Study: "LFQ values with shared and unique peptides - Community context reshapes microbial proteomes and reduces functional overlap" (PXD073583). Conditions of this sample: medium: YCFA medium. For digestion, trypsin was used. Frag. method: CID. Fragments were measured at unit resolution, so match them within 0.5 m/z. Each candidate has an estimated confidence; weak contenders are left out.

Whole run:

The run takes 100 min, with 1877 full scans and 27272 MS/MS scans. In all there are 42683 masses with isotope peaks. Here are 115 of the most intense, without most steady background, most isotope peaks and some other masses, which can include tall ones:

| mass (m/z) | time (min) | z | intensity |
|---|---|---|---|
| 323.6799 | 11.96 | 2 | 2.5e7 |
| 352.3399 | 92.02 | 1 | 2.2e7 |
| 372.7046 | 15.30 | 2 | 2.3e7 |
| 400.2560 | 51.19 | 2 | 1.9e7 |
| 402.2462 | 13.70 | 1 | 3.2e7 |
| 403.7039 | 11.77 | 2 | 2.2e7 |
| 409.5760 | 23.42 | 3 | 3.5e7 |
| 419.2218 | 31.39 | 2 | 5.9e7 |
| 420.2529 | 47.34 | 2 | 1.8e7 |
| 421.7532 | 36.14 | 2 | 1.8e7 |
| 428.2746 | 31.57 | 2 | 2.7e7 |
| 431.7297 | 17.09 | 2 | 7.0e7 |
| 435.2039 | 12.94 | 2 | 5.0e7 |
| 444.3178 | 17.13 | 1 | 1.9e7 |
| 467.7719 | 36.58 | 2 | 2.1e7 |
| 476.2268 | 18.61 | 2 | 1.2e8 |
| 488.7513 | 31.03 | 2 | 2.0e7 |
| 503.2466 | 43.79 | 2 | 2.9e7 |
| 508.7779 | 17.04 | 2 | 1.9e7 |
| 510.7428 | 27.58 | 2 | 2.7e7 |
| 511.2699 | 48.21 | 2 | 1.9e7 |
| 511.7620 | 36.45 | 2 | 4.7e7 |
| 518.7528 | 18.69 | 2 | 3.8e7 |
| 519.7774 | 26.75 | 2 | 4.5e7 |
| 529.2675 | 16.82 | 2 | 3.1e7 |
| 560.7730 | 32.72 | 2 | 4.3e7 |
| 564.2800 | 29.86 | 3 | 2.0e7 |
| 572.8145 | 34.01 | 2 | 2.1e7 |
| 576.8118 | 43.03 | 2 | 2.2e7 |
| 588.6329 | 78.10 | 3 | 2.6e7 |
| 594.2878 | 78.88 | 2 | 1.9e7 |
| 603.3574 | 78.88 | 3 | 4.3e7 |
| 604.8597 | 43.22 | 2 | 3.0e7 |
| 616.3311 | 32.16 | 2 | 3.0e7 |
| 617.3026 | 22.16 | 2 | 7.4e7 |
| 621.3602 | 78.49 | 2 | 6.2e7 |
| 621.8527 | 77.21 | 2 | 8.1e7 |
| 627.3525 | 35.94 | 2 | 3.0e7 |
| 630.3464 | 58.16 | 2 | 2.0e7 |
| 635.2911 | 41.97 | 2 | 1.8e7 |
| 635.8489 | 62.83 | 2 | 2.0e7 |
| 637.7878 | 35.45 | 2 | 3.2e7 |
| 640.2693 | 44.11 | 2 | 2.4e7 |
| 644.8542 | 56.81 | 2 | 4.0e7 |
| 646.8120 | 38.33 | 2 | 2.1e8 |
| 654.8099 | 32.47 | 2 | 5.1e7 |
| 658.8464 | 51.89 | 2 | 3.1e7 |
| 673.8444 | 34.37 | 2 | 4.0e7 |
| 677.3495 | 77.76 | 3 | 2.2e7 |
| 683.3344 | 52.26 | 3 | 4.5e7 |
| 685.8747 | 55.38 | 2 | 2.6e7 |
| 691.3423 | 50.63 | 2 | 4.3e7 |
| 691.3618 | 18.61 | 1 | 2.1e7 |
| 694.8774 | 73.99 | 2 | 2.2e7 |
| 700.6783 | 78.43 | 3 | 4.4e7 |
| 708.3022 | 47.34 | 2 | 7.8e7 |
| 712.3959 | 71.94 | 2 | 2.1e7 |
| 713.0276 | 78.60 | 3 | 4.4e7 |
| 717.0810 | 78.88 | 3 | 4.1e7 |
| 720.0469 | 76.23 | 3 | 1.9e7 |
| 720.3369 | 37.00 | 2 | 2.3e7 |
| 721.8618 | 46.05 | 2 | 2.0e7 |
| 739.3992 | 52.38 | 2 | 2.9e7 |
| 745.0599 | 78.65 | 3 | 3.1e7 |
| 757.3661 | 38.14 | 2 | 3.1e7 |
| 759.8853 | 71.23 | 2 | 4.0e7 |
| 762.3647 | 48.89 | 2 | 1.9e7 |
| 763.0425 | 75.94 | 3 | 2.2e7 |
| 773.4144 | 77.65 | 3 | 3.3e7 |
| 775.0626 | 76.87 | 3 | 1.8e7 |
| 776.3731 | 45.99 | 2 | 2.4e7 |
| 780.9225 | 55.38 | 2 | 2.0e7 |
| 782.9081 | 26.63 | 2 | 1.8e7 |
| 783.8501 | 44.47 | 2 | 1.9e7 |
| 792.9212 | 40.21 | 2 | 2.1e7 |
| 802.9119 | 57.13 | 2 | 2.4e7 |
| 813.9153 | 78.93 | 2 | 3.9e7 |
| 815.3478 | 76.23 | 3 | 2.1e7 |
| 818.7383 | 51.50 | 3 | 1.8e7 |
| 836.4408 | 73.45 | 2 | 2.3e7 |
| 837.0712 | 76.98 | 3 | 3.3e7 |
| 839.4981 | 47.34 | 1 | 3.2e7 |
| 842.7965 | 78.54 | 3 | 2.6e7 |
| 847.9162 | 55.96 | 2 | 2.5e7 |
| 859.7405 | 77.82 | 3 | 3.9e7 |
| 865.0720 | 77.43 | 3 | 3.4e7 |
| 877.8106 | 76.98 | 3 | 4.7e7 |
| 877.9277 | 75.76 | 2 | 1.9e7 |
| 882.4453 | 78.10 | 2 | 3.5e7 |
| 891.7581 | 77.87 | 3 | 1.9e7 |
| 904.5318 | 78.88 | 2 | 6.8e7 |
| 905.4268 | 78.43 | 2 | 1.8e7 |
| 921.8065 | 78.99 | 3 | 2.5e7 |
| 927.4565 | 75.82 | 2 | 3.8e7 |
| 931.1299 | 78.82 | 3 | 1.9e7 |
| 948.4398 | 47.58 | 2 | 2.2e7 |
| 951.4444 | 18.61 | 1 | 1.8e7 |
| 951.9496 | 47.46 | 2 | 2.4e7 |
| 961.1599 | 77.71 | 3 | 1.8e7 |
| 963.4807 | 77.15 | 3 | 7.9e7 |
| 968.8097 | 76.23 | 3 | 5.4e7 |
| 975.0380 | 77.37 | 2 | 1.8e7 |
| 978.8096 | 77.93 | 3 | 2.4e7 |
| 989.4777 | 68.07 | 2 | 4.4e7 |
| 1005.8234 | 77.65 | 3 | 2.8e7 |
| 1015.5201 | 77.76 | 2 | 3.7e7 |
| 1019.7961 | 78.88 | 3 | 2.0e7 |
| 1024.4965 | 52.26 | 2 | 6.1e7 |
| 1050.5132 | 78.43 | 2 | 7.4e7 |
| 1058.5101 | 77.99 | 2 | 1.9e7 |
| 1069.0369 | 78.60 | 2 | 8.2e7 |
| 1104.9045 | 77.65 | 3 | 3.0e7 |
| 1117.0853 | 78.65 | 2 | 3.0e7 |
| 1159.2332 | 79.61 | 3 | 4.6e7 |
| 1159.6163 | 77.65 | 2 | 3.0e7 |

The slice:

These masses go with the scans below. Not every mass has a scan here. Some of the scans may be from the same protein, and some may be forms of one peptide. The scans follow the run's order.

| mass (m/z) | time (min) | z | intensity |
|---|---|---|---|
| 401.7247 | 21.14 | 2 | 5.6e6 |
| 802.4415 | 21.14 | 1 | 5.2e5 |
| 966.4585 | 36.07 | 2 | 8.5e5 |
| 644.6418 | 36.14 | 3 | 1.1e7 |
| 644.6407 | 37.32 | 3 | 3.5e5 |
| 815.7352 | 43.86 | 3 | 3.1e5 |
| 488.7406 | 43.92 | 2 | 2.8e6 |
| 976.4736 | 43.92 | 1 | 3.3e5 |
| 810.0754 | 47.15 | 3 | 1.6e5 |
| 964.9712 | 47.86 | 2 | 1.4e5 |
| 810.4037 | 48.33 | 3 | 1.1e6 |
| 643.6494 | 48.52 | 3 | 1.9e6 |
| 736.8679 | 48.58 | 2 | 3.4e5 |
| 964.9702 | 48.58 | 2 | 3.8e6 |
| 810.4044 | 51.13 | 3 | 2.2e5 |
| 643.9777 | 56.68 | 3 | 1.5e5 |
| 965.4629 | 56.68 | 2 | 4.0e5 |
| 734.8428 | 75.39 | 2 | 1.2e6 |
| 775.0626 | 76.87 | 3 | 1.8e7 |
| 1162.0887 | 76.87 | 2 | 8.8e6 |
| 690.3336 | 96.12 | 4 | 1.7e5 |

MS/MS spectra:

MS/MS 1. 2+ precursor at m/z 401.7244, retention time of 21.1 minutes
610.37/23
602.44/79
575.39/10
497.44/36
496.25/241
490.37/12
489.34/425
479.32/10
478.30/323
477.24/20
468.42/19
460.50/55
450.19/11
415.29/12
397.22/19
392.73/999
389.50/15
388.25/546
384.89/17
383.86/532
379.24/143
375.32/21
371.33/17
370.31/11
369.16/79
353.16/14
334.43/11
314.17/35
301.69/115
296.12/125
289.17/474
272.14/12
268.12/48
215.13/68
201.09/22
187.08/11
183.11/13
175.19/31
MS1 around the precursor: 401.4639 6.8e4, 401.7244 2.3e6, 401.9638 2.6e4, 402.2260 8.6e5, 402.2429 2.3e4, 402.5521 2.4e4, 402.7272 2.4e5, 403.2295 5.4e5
Peak labels: y1 175.19; y2 289.17; y3 388.25; y4 489.34; y5 602.44; y5(2+) 301.69; b2 201.09; b3 314.17; b3-H2O 296.12; b5-H2O 496.25; b6-H2O 610.37; parent-H2O(2+) 392.73; y4 iso1 490.37; b5-H2O iso1 497.44
Suggested sequence: EALTVNR - confident

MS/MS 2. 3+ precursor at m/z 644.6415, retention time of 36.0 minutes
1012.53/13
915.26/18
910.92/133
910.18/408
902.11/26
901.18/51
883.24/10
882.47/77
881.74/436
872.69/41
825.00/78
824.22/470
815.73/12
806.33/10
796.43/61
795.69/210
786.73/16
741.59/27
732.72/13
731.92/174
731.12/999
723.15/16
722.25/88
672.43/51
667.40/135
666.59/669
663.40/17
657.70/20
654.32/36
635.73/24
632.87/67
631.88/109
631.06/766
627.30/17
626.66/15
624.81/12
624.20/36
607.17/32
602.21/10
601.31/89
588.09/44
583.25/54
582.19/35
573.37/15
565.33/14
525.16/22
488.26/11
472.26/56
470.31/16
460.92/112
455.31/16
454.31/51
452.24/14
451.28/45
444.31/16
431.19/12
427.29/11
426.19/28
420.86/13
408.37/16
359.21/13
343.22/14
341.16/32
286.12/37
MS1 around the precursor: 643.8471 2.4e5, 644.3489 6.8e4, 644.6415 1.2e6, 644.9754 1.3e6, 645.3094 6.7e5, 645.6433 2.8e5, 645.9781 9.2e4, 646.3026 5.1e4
Peak labels: y3 451.28; y7(2+) 460.92; y10(2+) 631.06; y11(2+) 666.59; y12(2+) 731.12; y13(2+) 795.69; y14(2+) 824.22; y15(2+) 881.74; y16(2+) 910.18; b3 286.12; b5 472.26; b6 601.31; b7 672.43; b14(2+) 741.59; b5-H2O 454.31; b6-H2O 583.25; b7-H2O 654.32; y12-H2O(2+) or y12-NH3(2+) 722.25; y3 iso1 452.24; b5-H2O iso1 455.31; b6 iso1 602.21
Suggested sequence: LGDGEEAPNETRPDIYR - confident

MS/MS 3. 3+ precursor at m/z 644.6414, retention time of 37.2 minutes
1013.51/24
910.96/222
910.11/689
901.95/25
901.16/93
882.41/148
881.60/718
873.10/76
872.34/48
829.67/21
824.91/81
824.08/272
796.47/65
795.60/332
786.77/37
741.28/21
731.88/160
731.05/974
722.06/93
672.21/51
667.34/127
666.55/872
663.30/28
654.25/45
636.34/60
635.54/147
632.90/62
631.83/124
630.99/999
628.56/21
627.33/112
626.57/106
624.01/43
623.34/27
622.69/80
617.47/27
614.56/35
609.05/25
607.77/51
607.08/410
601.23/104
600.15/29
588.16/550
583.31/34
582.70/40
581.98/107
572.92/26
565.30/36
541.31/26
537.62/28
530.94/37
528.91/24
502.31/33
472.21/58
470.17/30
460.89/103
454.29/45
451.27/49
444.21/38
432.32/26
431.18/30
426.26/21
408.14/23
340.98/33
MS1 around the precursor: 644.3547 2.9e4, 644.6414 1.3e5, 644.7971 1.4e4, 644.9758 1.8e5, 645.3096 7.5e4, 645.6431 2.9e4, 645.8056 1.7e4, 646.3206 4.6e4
Same precursor as scan 2. The peaks in common include scan 2's y7(2+), y10(2+), y11(2+), y12(2+), y13(2+), y14(2+), y15(2+) and y16(2+).
Peak labels: y3 451.27; y5 663.30; y7(2+) 460.89; y10(2+) 630.99; y11(2+) 666.55; y12(2+) 731.05; y13(2+) 795.60; y14(2+) 824.08; y15(2+) 881.60; y15(3+) 588.16; y16(2+) 910.11; y16(3+) 607.08; b5 472.21; b6 601.23; b7 672.21; b12(2+) 635.54; y12-H2O(2+) 722.06; y16-H2O(2+) 901.16; b7-H2O 654.25; b12-H2O(2+) 626.57
Suggested sequence: LGDGEEAPNETRPDIYR - confident

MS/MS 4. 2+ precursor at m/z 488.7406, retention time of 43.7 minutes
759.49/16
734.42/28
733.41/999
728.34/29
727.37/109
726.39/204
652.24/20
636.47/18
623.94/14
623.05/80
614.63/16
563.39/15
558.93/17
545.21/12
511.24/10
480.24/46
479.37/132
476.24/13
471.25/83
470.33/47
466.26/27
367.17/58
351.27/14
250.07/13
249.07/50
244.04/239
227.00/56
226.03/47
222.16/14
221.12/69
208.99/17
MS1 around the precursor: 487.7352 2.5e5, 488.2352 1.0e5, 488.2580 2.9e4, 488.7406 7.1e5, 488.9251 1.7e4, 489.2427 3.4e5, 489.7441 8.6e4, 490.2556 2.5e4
Peak labels: y4 466.26; y7 733.41; y7(2+) 367.17; b2 244.04; b2-H2O 226.03; b2-NH3 227.00; y7 iso1 734.42
Suggested sequence: DQPGLDFGK - confident

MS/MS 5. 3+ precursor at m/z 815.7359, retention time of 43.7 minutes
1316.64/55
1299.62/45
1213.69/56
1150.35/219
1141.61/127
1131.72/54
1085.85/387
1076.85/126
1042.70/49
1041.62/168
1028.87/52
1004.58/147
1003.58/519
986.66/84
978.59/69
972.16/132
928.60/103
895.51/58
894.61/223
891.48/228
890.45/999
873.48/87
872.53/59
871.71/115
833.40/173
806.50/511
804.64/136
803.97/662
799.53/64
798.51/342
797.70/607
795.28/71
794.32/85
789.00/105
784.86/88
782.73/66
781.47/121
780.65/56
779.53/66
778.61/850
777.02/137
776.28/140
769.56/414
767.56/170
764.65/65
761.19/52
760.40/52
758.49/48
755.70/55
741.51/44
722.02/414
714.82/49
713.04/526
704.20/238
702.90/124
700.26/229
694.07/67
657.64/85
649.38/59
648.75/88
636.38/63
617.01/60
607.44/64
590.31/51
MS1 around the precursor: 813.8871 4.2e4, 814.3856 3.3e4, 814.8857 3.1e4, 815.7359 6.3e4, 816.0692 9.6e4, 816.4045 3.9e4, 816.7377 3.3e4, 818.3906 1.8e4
Peak labels: y5 590.31; y7 833.40; y8 890.45; y9 1003.58; y10 1131.72; y11(2+) 617.01; y13(2+) 702.90; y14(2+) 776.28; b8 781.47; b9 894.61; b10 1041.62; b12 1213.69; b12(2+) 607.44; b14(2+) 722.02; b15(2+) 778.61; b17(2+) 871.71; b18(2+) 928.60; b19(2+) 972.16; b21(2+) 1085.85; b22(2+) 1150.35; y8-NH3 873.48; y12-H2O(2+) 636.38; y14-H2O(2+) 767.56; b14-H2O(2+) 713.04; b15-H2O(2+) 769.56; y8 iso1 891.48; b9 iso1 895.51; y9 iso1 1004.58; b10 iso1 1042.70
Suggested sequence: GTVVSHSIIM[Oxidation]N[Deamidated]GTQIGENSNIEK - probable

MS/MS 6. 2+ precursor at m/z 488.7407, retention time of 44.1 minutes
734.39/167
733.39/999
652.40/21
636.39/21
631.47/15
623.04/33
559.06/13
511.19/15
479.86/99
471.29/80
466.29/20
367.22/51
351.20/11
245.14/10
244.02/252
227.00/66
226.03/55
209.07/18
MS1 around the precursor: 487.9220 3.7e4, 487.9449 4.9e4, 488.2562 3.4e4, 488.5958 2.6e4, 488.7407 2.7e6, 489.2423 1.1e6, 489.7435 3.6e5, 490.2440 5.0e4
The same precursor as scan 4 and at about the same time. Recurring here: scan 4's b2, y4, y7 and y7(2+).
Peak labels: y3 351.20; y4 466.29; y6 636.39; y7 733.39; y7(2+) 367.22; b2 244.02; b5 511.19; b2-H2O 226.03; b2-NH3 227.00; parent-H2O(2+) 479.86; y7 iso1 734.39
Suggested sequence: DQPGLDFGK - confident

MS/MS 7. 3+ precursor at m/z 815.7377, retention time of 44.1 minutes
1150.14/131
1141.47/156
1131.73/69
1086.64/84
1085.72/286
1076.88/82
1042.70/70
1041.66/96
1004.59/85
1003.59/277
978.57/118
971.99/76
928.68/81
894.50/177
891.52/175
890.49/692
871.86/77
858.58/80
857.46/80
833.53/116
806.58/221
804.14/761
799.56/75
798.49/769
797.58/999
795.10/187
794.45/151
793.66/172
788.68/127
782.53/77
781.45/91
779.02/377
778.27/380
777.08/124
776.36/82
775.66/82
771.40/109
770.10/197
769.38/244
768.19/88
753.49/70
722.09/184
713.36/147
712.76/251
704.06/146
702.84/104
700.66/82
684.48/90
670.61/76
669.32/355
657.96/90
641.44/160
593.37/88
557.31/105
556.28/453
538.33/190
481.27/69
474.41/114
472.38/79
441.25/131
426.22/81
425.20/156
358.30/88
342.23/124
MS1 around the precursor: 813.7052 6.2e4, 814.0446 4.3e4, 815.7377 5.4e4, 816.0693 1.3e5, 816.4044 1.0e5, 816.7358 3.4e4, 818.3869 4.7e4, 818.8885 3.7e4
Same precursor as scan 5 and at about the same time. Shared peaks include that scan's b19(2+), b22(2+), y7, y8, y9, y10, y13(2+) and y14(2+).
Peak labels: y7 833.53; y8 890.49; y9 1003.59; y10 1131.73; y13(2+) 702.84; y14(2+) 776.36; b8 781.45; b9 894.50; b10 1041.66; b13(2+) 657.96; b14(2+) 722.09; b15(2+) 778.27; b17(2+) 871.86; b18(2+) 928.68; b19(2+) 971.99; b22(2+) 1150.14; a8 753.49; b21(2+) or y20-H2O(2+) 1085.72; y8 iso1 891.52; y9 iso1 1004.59; b10 iso1 1042.70
Suggested sequence: GTVVSHSIIM[Oxidation]N[Deamidated]GTQIGENSNIEK - probable

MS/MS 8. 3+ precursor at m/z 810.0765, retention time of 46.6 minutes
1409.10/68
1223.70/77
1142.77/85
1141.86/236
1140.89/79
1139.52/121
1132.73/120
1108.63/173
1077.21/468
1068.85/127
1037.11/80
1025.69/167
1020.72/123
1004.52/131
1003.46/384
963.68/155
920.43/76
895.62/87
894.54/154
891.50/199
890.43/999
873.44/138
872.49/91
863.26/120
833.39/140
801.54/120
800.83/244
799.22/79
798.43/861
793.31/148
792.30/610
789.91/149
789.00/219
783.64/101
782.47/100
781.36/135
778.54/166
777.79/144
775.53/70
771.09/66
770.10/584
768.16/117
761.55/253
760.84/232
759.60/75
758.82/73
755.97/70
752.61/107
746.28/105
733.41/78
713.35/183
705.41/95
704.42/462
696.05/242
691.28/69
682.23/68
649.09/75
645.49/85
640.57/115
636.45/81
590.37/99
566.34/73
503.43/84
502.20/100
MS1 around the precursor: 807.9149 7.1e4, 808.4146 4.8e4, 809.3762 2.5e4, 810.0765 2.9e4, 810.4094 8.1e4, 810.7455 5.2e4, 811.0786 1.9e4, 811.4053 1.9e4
Against scan 5, this peptide measures about 16.98 Da lighter. The peaks in common include scan 5's b8, b9, y5, y7, y8 and y9. Shifted by that mass, divided by the ion's charge: scan 5's b14(2+) to 713.35, b15(2+) to 770.10, b17(2+) to 863.26, b18(2+) to 920.43, b19(2+) to 963.68.
Peak labels: y5 590.37; y6 704.42; y7 833.39; y8 890.43; y9 1003.46; y10(2+) 566.34; y12(2+) 645.49; y14(2+) 768.16; b8 781.36; b9 894.54; b10 1025.69; b11 1139.52; b14(2+) 713.35; b15(2+) 770.10; b16(2+) 798.43; b17(2+) 863.26; b18(2+) 920.43; b19(2+) 963.68; b20(2+) 1020.72; b21(2+) 1077.21; b22(2+) 1141.86; y8-NH3 873.44; y12-H2O(2+) 636.45; y14-H2O(2+) 758.82; b13-H2O(2+) 640.57; b22-H2O(2+) 1132.73; y6 iso1 705.41; y8 iso1 891.50; b9 iso1 895.62; y9 iso1 1004.52
Suggested sequence: GTVVSHSIIMNGTQIGENSNIEK - confident

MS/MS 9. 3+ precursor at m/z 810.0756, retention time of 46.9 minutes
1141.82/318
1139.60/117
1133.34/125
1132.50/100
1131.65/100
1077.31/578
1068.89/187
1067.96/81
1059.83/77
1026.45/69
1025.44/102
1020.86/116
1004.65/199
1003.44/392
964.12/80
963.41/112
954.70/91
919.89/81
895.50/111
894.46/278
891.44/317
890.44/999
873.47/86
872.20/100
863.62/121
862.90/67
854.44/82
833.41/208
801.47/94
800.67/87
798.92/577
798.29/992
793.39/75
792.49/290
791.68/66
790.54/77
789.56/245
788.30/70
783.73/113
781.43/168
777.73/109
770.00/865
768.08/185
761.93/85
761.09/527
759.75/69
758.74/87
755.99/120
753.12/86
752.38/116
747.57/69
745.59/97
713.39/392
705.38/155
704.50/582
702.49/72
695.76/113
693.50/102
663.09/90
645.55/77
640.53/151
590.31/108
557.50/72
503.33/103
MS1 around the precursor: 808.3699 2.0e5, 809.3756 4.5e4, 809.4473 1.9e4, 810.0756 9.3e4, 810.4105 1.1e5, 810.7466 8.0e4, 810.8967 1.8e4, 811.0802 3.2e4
The same precursor as scan 8 and at about the same time. Shared peaks include that scan's b21(2+), b22(2+), y5, y7, y8, y9, y12(2+) and y14(2+).
Peak labels: y4 503.33; y5 590.31; y7 833.41; y8 890.44; y9 1003.44; y10 1131.65; y12(2+) 645.55; y13(2+) 702.49; y14(2+) 768.08; b8 781.43; b9 894.46; b11 1139.60; b14(2+) 713.39; b15(2+) 770.00; b16(2+) 798.29; b17(2+) 862.90; b18(2+) 919.89; b19(2+) 963.41; b21(2+) 1077.31; b22(2+) 1141.82; b15-H2O(2+) 761.09; b16-H2O(2+) 789.56; y6 or b14-H2O(2+) 704.50; y8 iso1 891.44; b9 iso1 895.50
Suggested sequence: GTVVSHSIIMNGTQIGENSNIEK - confident

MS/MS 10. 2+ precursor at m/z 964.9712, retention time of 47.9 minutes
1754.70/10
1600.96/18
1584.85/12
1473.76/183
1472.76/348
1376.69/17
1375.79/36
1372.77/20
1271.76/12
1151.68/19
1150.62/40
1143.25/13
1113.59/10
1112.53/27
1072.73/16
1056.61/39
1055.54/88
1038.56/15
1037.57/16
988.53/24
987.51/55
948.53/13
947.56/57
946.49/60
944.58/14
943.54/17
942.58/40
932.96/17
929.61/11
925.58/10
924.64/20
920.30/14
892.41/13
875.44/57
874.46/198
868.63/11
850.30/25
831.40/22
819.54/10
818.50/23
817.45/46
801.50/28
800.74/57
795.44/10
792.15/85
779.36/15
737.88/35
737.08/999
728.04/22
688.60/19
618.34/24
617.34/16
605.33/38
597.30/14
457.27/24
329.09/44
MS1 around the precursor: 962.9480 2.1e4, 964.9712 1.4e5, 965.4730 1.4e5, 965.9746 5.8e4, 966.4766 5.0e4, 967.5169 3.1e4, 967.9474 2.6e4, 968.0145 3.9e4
Peak labels: y5 605.33; y7 817.45; y8 874.46; y9 987.51; y10 1150.62; y12 1375.79; y13 1472.76; y13(2+) 737.08; b3 329.09; b4 457.27; b7 779.36; b8 942.58; b9 1055.54; b10 1112.53; y13-H2O(2+) 728.04; y14-H2O(2+) 792.15; b9-H2O 1037.57; y7 iso1 818.50; y8 iso1 875.44; b8 iso1 943.54; y9 iso1 988.53; b9 iso1 1056.61; b10 iso1 1113.59; y10 iso1 1151.68; y12 iso1 1376.69; y13 iso1 1473.76
Suggested sequence: NDVQPPQYLGPDSTIER - confident

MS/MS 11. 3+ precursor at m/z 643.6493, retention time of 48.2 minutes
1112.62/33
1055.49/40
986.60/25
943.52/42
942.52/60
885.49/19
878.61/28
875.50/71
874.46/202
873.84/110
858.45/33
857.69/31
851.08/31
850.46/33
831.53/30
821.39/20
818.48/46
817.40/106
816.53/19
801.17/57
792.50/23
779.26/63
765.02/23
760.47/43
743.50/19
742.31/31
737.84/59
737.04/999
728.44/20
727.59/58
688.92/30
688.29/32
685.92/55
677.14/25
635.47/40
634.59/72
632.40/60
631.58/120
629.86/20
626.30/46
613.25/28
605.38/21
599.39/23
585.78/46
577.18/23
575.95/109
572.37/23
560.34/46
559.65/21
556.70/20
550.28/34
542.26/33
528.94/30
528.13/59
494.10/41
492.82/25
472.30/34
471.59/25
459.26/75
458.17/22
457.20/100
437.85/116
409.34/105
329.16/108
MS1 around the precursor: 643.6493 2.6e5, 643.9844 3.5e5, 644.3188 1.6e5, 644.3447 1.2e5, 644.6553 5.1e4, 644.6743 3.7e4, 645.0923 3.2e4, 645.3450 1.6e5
Same neutral mass as scan 10, at another charge and at about the same time. Recurring here: scan 10's b4, b8, b9, b10, y5, y7, y8 and y13(2+).
Peak labels: y5 605.38; y7 817.40; y7(2+) 409.34; y8 874.46; y8(2+) 437.85; y10(2+) 575.95; y13(2+) 737.04; y15(2+) 850.46; b3 329.16; b4 457.20; b8 942.52; b9 1055.49; b10 1112.62; y11-NH3(2+) 631.58; b4 iso1 458.17; y7 iso1 818.48; y8 iso1 875.50; b8 iso1 943.52
Suggested sequence: NDVQPPQYLGPDSTIER - confident

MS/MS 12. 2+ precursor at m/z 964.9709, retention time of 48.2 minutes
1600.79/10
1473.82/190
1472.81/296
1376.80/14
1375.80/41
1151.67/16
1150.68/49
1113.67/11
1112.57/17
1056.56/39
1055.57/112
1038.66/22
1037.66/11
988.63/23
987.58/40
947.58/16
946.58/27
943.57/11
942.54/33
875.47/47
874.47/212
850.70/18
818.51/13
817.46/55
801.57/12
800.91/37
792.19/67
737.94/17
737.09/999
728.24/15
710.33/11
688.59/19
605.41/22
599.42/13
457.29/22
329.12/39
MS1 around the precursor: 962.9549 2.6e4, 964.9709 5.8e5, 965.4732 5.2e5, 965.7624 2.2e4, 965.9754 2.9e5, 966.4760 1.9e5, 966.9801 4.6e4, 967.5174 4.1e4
Same precursor as scan 10 and at about the same time. Shared peaks include that scan's y5, y7, y8, y9, y10, y12, y13 and y13(2+).
Peak labels: y5 605.41; y7 817.46; y8 874.47; y9 987.58; y10 1150.68; y12 1375.80; y13 1472.81; y13(2+) 737.09; y14(2+) 800.91; b3 329.12; b4 457.29; b8 942.54; b9 1055.57; b10 1112.57; y14-H2O(2+) 792.19; b9-NH3 1038.66; y7 iso1 818.51; y8 iso1 875.47; b8 iso1 943.57; y9 iso1 988.63; b9 iso1 1056.56; b10 iso1 1113.67; y10 iso1 1151.67; y12 iso1 1376.80; y13 iso1 1473.82
Suggested sequence: NDVQPPQYLGPDSTIER - confident

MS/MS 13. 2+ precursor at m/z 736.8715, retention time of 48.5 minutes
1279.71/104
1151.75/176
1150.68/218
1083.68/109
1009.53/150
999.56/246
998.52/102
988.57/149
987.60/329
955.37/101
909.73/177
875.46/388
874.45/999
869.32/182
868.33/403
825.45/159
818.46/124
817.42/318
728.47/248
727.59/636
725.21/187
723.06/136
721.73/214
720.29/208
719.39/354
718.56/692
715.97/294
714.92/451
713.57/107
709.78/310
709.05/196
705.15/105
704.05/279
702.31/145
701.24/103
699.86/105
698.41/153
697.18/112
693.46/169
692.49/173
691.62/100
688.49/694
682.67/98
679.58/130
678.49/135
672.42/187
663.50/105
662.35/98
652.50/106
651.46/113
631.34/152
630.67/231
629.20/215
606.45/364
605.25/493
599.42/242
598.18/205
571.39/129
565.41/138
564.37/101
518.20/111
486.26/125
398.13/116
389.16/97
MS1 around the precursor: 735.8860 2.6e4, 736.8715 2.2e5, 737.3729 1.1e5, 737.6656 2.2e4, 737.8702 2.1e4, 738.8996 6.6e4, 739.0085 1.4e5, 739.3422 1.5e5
Relative to scan 11, the neutral mass is about 456.20 Da lighter. The peaks in common include scan 11's y5, y7 and y8. Moved by the same mass: that scan's b8 to 486.26 (b4 here), b9 to 599.42 (b5 here).
Peak labels: y4 518.20; y5 605.25; y7 817.42; y8 874.45; y9 987.60; y10 1150.68; y12(2+) 688.49; b4 486.26; b5 599.42; b8 868.33; b9 955.37; a5 571.39; parent-H2O(2+) 727.59; y7 iso1 818.46; b8 iso1 869.32; y8 iso1 875.46; y9 iso1 988.57; y10 iso1 1151.75
Suggested sequence: PPQYLGPDSTIER - confident

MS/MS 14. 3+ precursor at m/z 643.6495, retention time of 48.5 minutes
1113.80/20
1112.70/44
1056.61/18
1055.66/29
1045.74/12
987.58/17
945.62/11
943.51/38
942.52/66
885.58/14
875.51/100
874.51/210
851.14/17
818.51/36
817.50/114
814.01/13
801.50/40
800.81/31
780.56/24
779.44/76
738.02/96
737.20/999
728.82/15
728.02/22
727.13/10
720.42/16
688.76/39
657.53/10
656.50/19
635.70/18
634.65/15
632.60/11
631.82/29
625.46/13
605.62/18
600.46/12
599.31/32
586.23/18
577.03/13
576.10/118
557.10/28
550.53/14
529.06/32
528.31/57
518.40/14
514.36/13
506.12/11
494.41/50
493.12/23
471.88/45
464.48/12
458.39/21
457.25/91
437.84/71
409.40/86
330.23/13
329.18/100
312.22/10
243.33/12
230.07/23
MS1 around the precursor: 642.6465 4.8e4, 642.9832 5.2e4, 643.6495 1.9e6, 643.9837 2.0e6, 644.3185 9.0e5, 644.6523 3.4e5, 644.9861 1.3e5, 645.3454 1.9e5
The same neutral mass as scan 12, at another charge and at about the same time. Shared peaks include scan 12's b4, b8, b9, b10, y7, y8, y9 and y13(2+).
Peak labels: y7 817.50; y7(2+) 409.40; y8 874.51; y8(2+) 437.84; y9 987.58; y9(2+) 494.41; y10(2+) 576.10; y13(2+) 737.20; b2 230.07; b3 329.18; b4 457.25; b7 779.44; b8 942.52; b8(2+) 471.88; b9 1055.66; b9(2+) 528.31; b10 1112.70; b10(2+) 557.10; y13-H2O(2+) 728.02; b4 iso1 458.39; b7 iso1 780.56; y7 iso1 818.51; y8 iso1 875.51; b8 iso1 943.51; b9 iso1 1056.61; b10 iso1 1113.80
Suggested sequence: NDVQPPQYLGPDSTIER - confident

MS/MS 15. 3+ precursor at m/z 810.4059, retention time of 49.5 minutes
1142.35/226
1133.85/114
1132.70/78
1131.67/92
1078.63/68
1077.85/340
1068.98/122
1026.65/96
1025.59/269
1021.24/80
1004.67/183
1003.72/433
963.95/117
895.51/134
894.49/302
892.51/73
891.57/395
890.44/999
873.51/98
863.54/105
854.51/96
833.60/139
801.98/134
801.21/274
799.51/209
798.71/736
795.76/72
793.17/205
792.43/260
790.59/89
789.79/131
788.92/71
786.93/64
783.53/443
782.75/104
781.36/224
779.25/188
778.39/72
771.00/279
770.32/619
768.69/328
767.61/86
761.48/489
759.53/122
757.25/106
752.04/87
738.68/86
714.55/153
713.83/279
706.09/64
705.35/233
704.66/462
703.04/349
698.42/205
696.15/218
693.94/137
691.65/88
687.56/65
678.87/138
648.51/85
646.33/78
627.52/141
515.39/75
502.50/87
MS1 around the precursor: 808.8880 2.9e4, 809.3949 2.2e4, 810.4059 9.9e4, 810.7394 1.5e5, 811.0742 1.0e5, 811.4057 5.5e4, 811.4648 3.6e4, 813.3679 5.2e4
Compared with scan 8, the neutral mass is about 0.99 Da heavier. Shared peaks include that scan's b15(2+), b16(2+), b17(2+), b19(2+), b22(2+), y7, y8 and y9.
Peak labels: y7 833.60; y8 890.44; y9 1003.72; y9(2+) 502.50; y10 1131.67; y13(2+) 703.04; y14(2+) 768.69; b8 781.36; b9 894.49; b10 1025.59; b14(2+) 713.83; b15(2+) 770.32; b16(2+) 798.71; b17(2+) 863.54; b19(2+) 963.95; b20(2+) 1021.24; b21(2+) 1077.85; b22(2+) 1142.35; b15-H2O(2+) 761.48; y8 iso1 891.57; b9 iso1 895.51; y9 iso1 1004.67; b10 iso1 1026.65; y10 iso1 1132.70
Suggested sequence: GTVVSHSIIMN[Deamidated]GTQIGENSNIEK - probable

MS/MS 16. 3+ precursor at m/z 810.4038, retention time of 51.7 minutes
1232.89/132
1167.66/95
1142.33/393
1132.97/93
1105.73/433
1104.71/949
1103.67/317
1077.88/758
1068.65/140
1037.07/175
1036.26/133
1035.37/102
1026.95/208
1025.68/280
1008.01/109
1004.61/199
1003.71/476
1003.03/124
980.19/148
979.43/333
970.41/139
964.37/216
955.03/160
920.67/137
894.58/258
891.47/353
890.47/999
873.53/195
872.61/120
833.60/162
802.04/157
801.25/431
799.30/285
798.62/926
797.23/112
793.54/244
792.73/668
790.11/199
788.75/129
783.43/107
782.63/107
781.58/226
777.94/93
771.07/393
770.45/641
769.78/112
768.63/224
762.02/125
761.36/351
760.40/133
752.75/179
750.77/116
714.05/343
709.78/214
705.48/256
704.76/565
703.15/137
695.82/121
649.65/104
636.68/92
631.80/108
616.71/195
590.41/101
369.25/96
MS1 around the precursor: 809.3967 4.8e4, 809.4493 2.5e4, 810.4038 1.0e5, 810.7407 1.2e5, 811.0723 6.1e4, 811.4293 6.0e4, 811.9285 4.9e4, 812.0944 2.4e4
Same precursor as scan 15, but 2 min later. The peaks in common include scan 15's b19(2+), b21(2+), b22(2+), y7, y8, y9, y13(2+) and y14(2+).
Peak labels: y5 590.41; y7 833.60; y8 890.47; y9 1003.71; y11 1232.89; y13(2+) 703.15; y14(2+) 768.63; y19(2+) 1037.07; b8 781.58; b9 894.58; b10 1025.68; b14(2+) 714.05; b15(2+) 770.45; b16(2+) 799.30; b18(2+) 920.67; b19(2+) 964.37; b21(2+) 1077.88; b22(2+) 1142.33; b16-H2O(2+) 790.11; b21-H2O(2+) 1068.65; y8-H2O or y16-H2O(2+) 872.61; b8 iso1 782.63; y8 iso1 891.47; y9 iso1 1004.61
Suggested sequence: GTVVSHSIIMN[Deamidated]GTQIGENSNIEK - probable

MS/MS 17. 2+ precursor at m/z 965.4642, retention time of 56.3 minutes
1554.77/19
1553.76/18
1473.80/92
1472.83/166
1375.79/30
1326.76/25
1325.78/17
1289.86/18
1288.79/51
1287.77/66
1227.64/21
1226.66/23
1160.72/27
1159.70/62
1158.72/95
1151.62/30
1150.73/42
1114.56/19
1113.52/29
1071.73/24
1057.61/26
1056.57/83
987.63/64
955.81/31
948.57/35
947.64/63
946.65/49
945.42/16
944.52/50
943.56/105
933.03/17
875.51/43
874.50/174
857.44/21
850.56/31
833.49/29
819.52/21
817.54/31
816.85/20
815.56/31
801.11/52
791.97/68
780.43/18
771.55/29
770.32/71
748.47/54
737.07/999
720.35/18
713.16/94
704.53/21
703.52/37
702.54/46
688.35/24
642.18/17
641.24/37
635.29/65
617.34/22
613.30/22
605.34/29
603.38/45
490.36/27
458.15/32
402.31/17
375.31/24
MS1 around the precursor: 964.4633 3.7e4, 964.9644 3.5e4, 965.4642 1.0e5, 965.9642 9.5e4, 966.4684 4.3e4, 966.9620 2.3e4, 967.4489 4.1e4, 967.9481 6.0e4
Compared with scan 10, the neutral mass is about 0.99 Da heavier. Shared peaks include that scan's y5, y7, y8, y9, y10, y12, y13 and y13(2+).
Peak labels: y5 605.34; y6 720.35; y7 817.54; y8 874.50; y9 987.63; y10 1150.73; y12 1375.79; y13 1472.83; y13(2+) 737.07; y14(2+) 801.11; y15(2+) 850.56; b4 458.15; b7 780.43; b8 943.56; b9 1056.57; b10 1113.52; b12 1325.78; y8-NH3 857.44; b6-NH3 635.29; y8 iso1 875.51; b8 iso1 944.52; b9 iso1 1057.61; b10 iso1 1114.56; y10 iso1 1151.62; y13 iso1 1473.80
Suggested sequence: N[Deamidated]DVQPPQYLGPDSTIER - probable or NDVQ[Deamidated]PPQYLGPDSTIER - unlikely

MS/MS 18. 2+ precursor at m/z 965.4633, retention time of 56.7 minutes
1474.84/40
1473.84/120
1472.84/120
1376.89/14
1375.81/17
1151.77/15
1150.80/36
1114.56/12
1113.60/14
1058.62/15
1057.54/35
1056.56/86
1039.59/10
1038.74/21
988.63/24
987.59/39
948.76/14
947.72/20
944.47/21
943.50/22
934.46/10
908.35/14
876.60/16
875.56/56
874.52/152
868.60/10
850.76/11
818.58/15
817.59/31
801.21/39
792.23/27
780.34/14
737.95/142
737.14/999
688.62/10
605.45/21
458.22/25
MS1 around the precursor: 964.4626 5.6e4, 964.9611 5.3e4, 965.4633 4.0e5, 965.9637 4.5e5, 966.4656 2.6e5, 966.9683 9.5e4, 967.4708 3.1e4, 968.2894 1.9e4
The same precursor as scan 17 and at about the same time. A modification may sit on another residue here, which would move the fragments between the two sites. Recurring here: scan 17's b10, y5, y7, y8, y9, y10, y13 and y13(2+).
Peak labels: y5 605.45; y7 817.59; y8 874.52; y9 987.59; y10 1150.80; y13 1472.84; y13(2+) 737.14; b4 458.22; b8 943.50; b9 1056.56; b10 1113.60; y7 iso1 818.58; y8 iso1 875.56; y9 iso1 988.63; b9 iso1 1057.54; b10 iso1 1114.56; y10 iso1 1151.77; y13 iso1 1473.84
Suggested sequence: NDVQ[Deamidated]PPQYLGPDSTIER - possible or N[Deamidated]DVQPPQYLGPDSTIER - unlikely

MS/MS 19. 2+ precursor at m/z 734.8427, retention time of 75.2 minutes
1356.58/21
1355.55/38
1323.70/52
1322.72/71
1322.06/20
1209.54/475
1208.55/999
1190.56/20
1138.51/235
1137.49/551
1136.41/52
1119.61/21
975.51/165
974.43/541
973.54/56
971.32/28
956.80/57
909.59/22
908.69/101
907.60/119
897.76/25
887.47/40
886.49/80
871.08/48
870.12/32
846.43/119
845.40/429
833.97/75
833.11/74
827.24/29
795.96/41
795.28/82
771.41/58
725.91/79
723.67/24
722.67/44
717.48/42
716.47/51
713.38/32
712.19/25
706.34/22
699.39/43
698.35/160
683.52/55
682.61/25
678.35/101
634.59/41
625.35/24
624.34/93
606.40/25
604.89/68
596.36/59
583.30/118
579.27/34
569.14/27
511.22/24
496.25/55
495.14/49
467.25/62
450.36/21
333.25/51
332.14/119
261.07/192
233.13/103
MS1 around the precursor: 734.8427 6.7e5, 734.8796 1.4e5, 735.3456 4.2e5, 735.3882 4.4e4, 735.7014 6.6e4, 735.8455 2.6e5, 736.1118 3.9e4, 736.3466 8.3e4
Peak labels: y2 333.25; y3 496.25; y4 583.30; y5 698.35; y6 845.40; y7 974.43; y8 1137.49; y9 1208.55; y9(2+) 604.89; y10 1355.55; y10(2+) 678.35; b2 261.07; b3 332.14; b4 495.14; b5 624.34; b6 771.41; b7 886.49; b8 973.54; b9 1136.41; b10 1322.72; y9-H2O 1190.56; b5-H2O 606.40; a2 233.13; a4 467.25; parent-H2O(2+) 725.91; b5 iso1 625.35; y5 iso1 699.39; y6 iso1 846.43; b7 iso1 887.47; y7 iso1 975.51; y8 iso1 1138.51; y9 iso1 1209.54; b10 iso1 1323.70; y10 iso1 1356.58
Suggested sequence: LFAYEFDSYWK - confident

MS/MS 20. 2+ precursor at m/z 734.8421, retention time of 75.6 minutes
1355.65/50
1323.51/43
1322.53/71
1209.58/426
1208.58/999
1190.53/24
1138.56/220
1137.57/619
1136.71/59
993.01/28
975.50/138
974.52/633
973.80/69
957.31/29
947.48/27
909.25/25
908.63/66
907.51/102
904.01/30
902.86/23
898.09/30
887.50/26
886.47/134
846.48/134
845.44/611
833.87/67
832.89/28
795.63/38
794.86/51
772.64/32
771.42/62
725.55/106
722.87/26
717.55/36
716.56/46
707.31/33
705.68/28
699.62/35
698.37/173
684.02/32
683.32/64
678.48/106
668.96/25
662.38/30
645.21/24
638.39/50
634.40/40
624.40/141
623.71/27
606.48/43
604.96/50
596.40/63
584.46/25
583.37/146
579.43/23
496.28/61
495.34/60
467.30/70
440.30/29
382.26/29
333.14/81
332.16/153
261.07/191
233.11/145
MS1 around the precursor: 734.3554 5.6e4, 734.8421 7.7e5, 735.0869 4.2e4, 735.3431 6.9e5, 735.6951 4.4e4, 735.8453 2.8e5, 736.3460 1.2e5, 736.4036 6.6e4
The same precursor as scan 19 and at about the same time. Recurring here: scan 19's y5, y6, y7, y8, y9, y9(2+), y10 and y10(2+).
Peak labels: y3 496.28; y4 583.37; y5 698.37; y6 845.44; y7 974.52; y8 1137.57; y9 1208.58; y9(2+) 604.96; y10 1355.65; y10(2+) 678.48; b2 261.07; b3 332.16; b4 495.34; b5 624.40; b6 771.42; b7 886.47; b10 1322.53; y9-H2O 1190.53; b5-H2O 606.48; a2 233.11; a4 467.30; y4 iso1 584.46; y6 iso1 846.48; b7 iso1 887.50; y7 iso1 975.50; y8 iso1 1138.56; y9 iso1 1209.58; b10 iso1 1323.51
Suggested sequence: LFAYEFDSYWK - confident

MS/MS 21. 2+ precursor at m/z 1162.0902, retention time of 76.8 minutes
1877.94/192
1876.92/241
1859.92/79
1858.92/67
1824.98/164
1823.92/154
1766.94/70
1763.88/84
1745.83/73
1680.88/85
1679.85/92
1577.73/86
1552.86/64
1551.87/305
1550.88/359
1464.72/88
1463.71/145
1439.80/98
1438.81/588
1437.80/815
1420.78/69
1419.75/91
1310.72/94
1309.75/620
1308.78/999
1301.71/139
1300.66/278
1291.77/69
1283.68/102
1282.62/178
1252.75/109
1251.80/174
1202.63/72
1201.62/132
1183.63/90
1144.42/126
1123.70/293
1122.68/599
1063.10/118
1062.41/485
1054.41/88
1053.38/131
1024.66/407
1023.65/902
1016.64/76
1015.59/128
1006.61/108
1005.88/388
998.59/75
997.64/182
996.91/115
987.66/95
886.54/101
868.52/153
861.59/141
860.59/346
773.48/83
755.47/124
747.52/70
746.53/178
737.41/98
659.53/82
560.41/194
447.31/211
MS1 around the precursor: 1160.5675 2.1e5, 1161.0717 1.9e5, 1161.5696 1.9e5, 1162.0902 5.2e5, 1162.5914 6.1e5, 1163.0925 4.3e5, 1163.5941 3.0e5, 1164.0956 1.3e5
Peak labels: y5 447.31; y6 560.41; y7 659.53; y8 746.53; y9 860.59; y10 1023.65; y11 1122.68; y12 1251.80; y13 1308.78; y14 1437.80; y15 1550.88; y16 1679.85; y17 1766.94; y18 1823.92; y20(2+) 1005.88; y21(2+) 1062.41; b8 773.48; b9 886.54; b10 1015.59; b12 1201.62; b13 1300.66; b14 1463.71; b15 1577.73; b17 1763.88; b18 1876.92; y10-NH3 1006.61; y13-NH3 1291.77; y14-H2O 1419.75; b8-H2O 755.47; b9-H2O 868.52; b10-H2O 997.64; b12-H2O 1183.63; b13-H2O 1282.62; b17-H2O 1745.83; b18-H2O 1858.92; a10 987.66; y8 iso1 747.52; y9 iso1 861.59; b10-H2O iso1 998.59; b10 iso1 1016.64; y10 iso1 1024.66; y11 iso1 1123.70; b12 iso1 1202.63; y12 iso1 1252.75; b13-H2O iso1 1283.68; b13 iso1 1301.71; y13 iso1 1309.75; y14 iso1 1438.81; b14 iso1 1464.72; y15 iso1 1551.87; y16 iso1 1680.88; y18 iso1 1824.98; b18 iso1 1877.94
Suggested sequence: SIIGEGSEIEGEVYNSVIGSGVK - confident

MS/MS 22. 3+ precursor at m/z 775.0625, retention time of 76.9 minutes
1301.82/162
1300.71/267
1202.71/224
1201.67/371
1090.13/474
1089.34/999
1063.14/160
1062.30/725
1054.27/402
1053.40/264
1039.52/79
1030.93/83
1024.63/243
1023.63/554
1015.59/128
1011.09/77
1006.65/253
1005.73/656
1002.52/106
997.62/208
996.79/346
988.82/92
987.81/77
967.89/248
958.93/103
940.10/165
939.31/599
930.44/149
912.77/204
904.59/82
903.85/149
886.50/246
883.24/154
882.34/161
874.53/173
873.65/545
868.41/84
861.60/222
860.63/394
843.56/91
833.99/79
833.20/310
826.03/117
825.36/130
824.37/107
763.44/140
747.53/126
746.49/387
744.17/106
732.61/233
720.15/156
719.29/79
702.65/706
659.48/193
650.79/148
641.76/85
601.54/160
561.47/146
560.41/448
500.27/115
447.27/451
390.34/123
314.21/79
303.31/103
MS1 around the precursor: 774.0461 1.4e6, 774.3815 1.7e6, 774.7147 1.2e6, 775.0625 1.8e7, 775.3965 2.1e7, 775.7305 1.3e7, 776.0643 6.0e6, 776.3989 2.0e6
Same neutral mass as scan 21, in a different charge state and at about the same time. Recurring here: that scan's y5, y6, y7, y8, y9, y10, y20(2+) and y21(2+).
Peak labels: y3 303.31; y4 390.34; y5 447.27; y6 560.41; y7 659.48; y8 746.49; y9 860.63; y10 1023.63; y14(2+) 719.29; y18(2+) 912.77; y20(2+) 1005.73; y21(2+) 1062.30; b3 314.21; b5 500.27; b9 886.50; b10 1015.59; b12 1201.67; b12(2+) 601.54; b13 1300.71; b13(2+) 650.79; b14(2+) 732.61; b16(2+) 833.20; b18(2+) 939.31; b20(2+) 1011.09; b21(2+) 1039.52; b22(2+) 1089.34; y9-NH3 843.56; b9-H2O 868.41; b17-H2O(2+) 873.65; b19(2+) or y19-H2O(2+) 967.89; y6 iso1 561.47; y8 iso1 747.53; y9 iso1 861.60; y10 iso1 1024.63; b12 iso1 1202.71; b13 iso1 1301.82
Suggested sequence: SIIGEGSEIEGEVYNSVIGSGVK - confident

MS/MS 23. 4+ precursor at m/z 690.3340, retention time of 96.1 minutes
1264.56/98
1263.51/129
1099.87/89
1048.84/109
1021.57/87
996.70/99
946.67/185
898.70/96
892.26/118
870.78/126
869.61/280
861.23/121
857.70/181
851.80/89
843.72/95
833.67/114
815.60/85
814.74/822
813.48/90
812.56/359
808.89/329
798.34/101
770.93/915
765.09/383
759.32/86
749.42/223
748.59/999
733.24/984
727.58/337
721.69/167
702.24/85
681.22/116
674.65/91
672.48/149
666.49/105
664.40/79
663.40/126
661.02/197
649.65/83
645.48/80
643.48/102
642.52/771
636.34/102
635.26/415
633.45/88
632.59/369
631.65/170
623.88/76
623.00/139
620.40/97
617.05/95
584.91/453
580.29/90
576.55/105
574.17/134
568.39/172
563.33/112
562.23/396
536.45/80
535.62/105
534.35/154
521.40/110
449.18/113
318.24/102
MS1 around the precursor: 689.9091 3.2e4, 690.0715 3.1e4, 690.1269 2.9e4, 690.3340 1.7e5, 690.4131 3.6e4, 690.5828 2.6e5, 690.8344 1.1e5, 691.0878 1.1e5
Peak labels: y5 635.26; y9(2+) 584.91; y10(2+) 642.52; y12(2+) 748.59; y13(2+) 812.56; y17(2+) 1048.84; y18(3+) 733.24; y19(3+) 770.93; y20(3+) 814.74; b3 318.24; b4 449.18; b5 562.23; b6 663.40; b11 1263.51; b11(2+) 632.59; a5 534.35; y14(2+) or b15(2+) 869.61; y8 or b9 1021.57; b5 iso1 563.33; y5 iso1 636.34; b11 iso1 1264.56
Suggested sequence: FGIMITDDQNQIVDFEEKPEHPR - confident

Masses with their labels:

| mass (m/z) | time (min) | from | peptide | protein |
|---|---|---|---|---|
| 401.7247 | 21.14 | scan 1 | EALTVNR | glgC |
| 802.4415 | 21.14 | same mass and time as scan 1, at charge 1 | EALTVNR | glgC |
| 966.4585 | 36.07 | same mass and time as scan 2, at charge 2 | LGDGEEAPNETRPDIYR | glgC |
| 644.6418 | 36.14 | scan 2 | LGDGEEAPNETRPDIYR | glgC |
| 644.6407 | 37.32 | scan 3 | LGDGEEAPNETRPDIYR | glgC |
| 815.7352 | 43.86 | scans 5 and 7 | GTVVSHSIIM[Oxidation]N[Deamidated]GTQIGENSNIEK | glgC |
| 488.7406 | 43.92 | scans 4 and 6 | DQPGLDFGK | glgC |
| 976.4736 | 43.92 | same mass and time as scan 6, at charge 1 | DQPGLDFGK | glgC |
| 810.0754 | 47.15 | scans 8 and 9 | GTVVSHSIIMNGTQIGENSNIEK | glgC |
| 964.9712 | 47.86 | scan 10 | NDVQPPQYLGPDSTIER | glgC |
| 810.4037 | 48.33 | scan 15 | GTVVSHSIIMN[Deamidated]GTQIGENSNIEK | glgC |
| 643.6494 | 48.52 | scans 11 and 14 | NDVQPPQYLGPDSTIER | glgC |
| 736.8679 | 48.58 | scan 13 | PPQYLGPDSTIER | glgC |
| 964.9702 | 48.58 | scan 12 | NDVQPPQYLGPDSTIER | glgC |
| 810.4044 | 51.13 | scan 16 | GTVVSHSIIMN[Deamidated]GTQIGENSNIEK | glgC |
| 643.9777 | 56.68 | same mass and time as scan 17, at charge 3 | N[Deamidated]DVQPPQYLGPDSTIER (site uncertain) | glgC |
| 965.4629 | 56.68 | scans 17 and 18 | N[Deamidated]DVQPPQYLGPDSTIER (site uncertain) | glgC |
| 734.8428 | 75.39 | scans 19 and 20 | LFAYEFDSYWK | glgC |
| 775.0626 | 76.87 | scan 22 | SIIGEGSEIEGEVYNSVIGSGVK | glgC |
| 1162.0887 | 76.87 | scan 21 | SIIGEGSEIEGEVYNSVIGSGVK | glgC |
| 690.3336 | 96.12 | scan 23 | FGIMITDDQNQIVDFEEKPEHPR | glgC |

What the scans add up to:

- Scans 1, 2, 3, 4, 5, 6, 7, 8, 9, 10, 11, 12, 13, 14, 15, 16, 17, 18, 19, 20, 21, 22 and 23: 9 peptides of Glucose-1-phosphate adenylyltransferase (glgC, A0A1M5XXM6, Butyrivibrio fibrisolvens). These scans cover residues 164-186, 204-219, 232-242, 277-316, 320-342 and 357-373 of its 424 residues.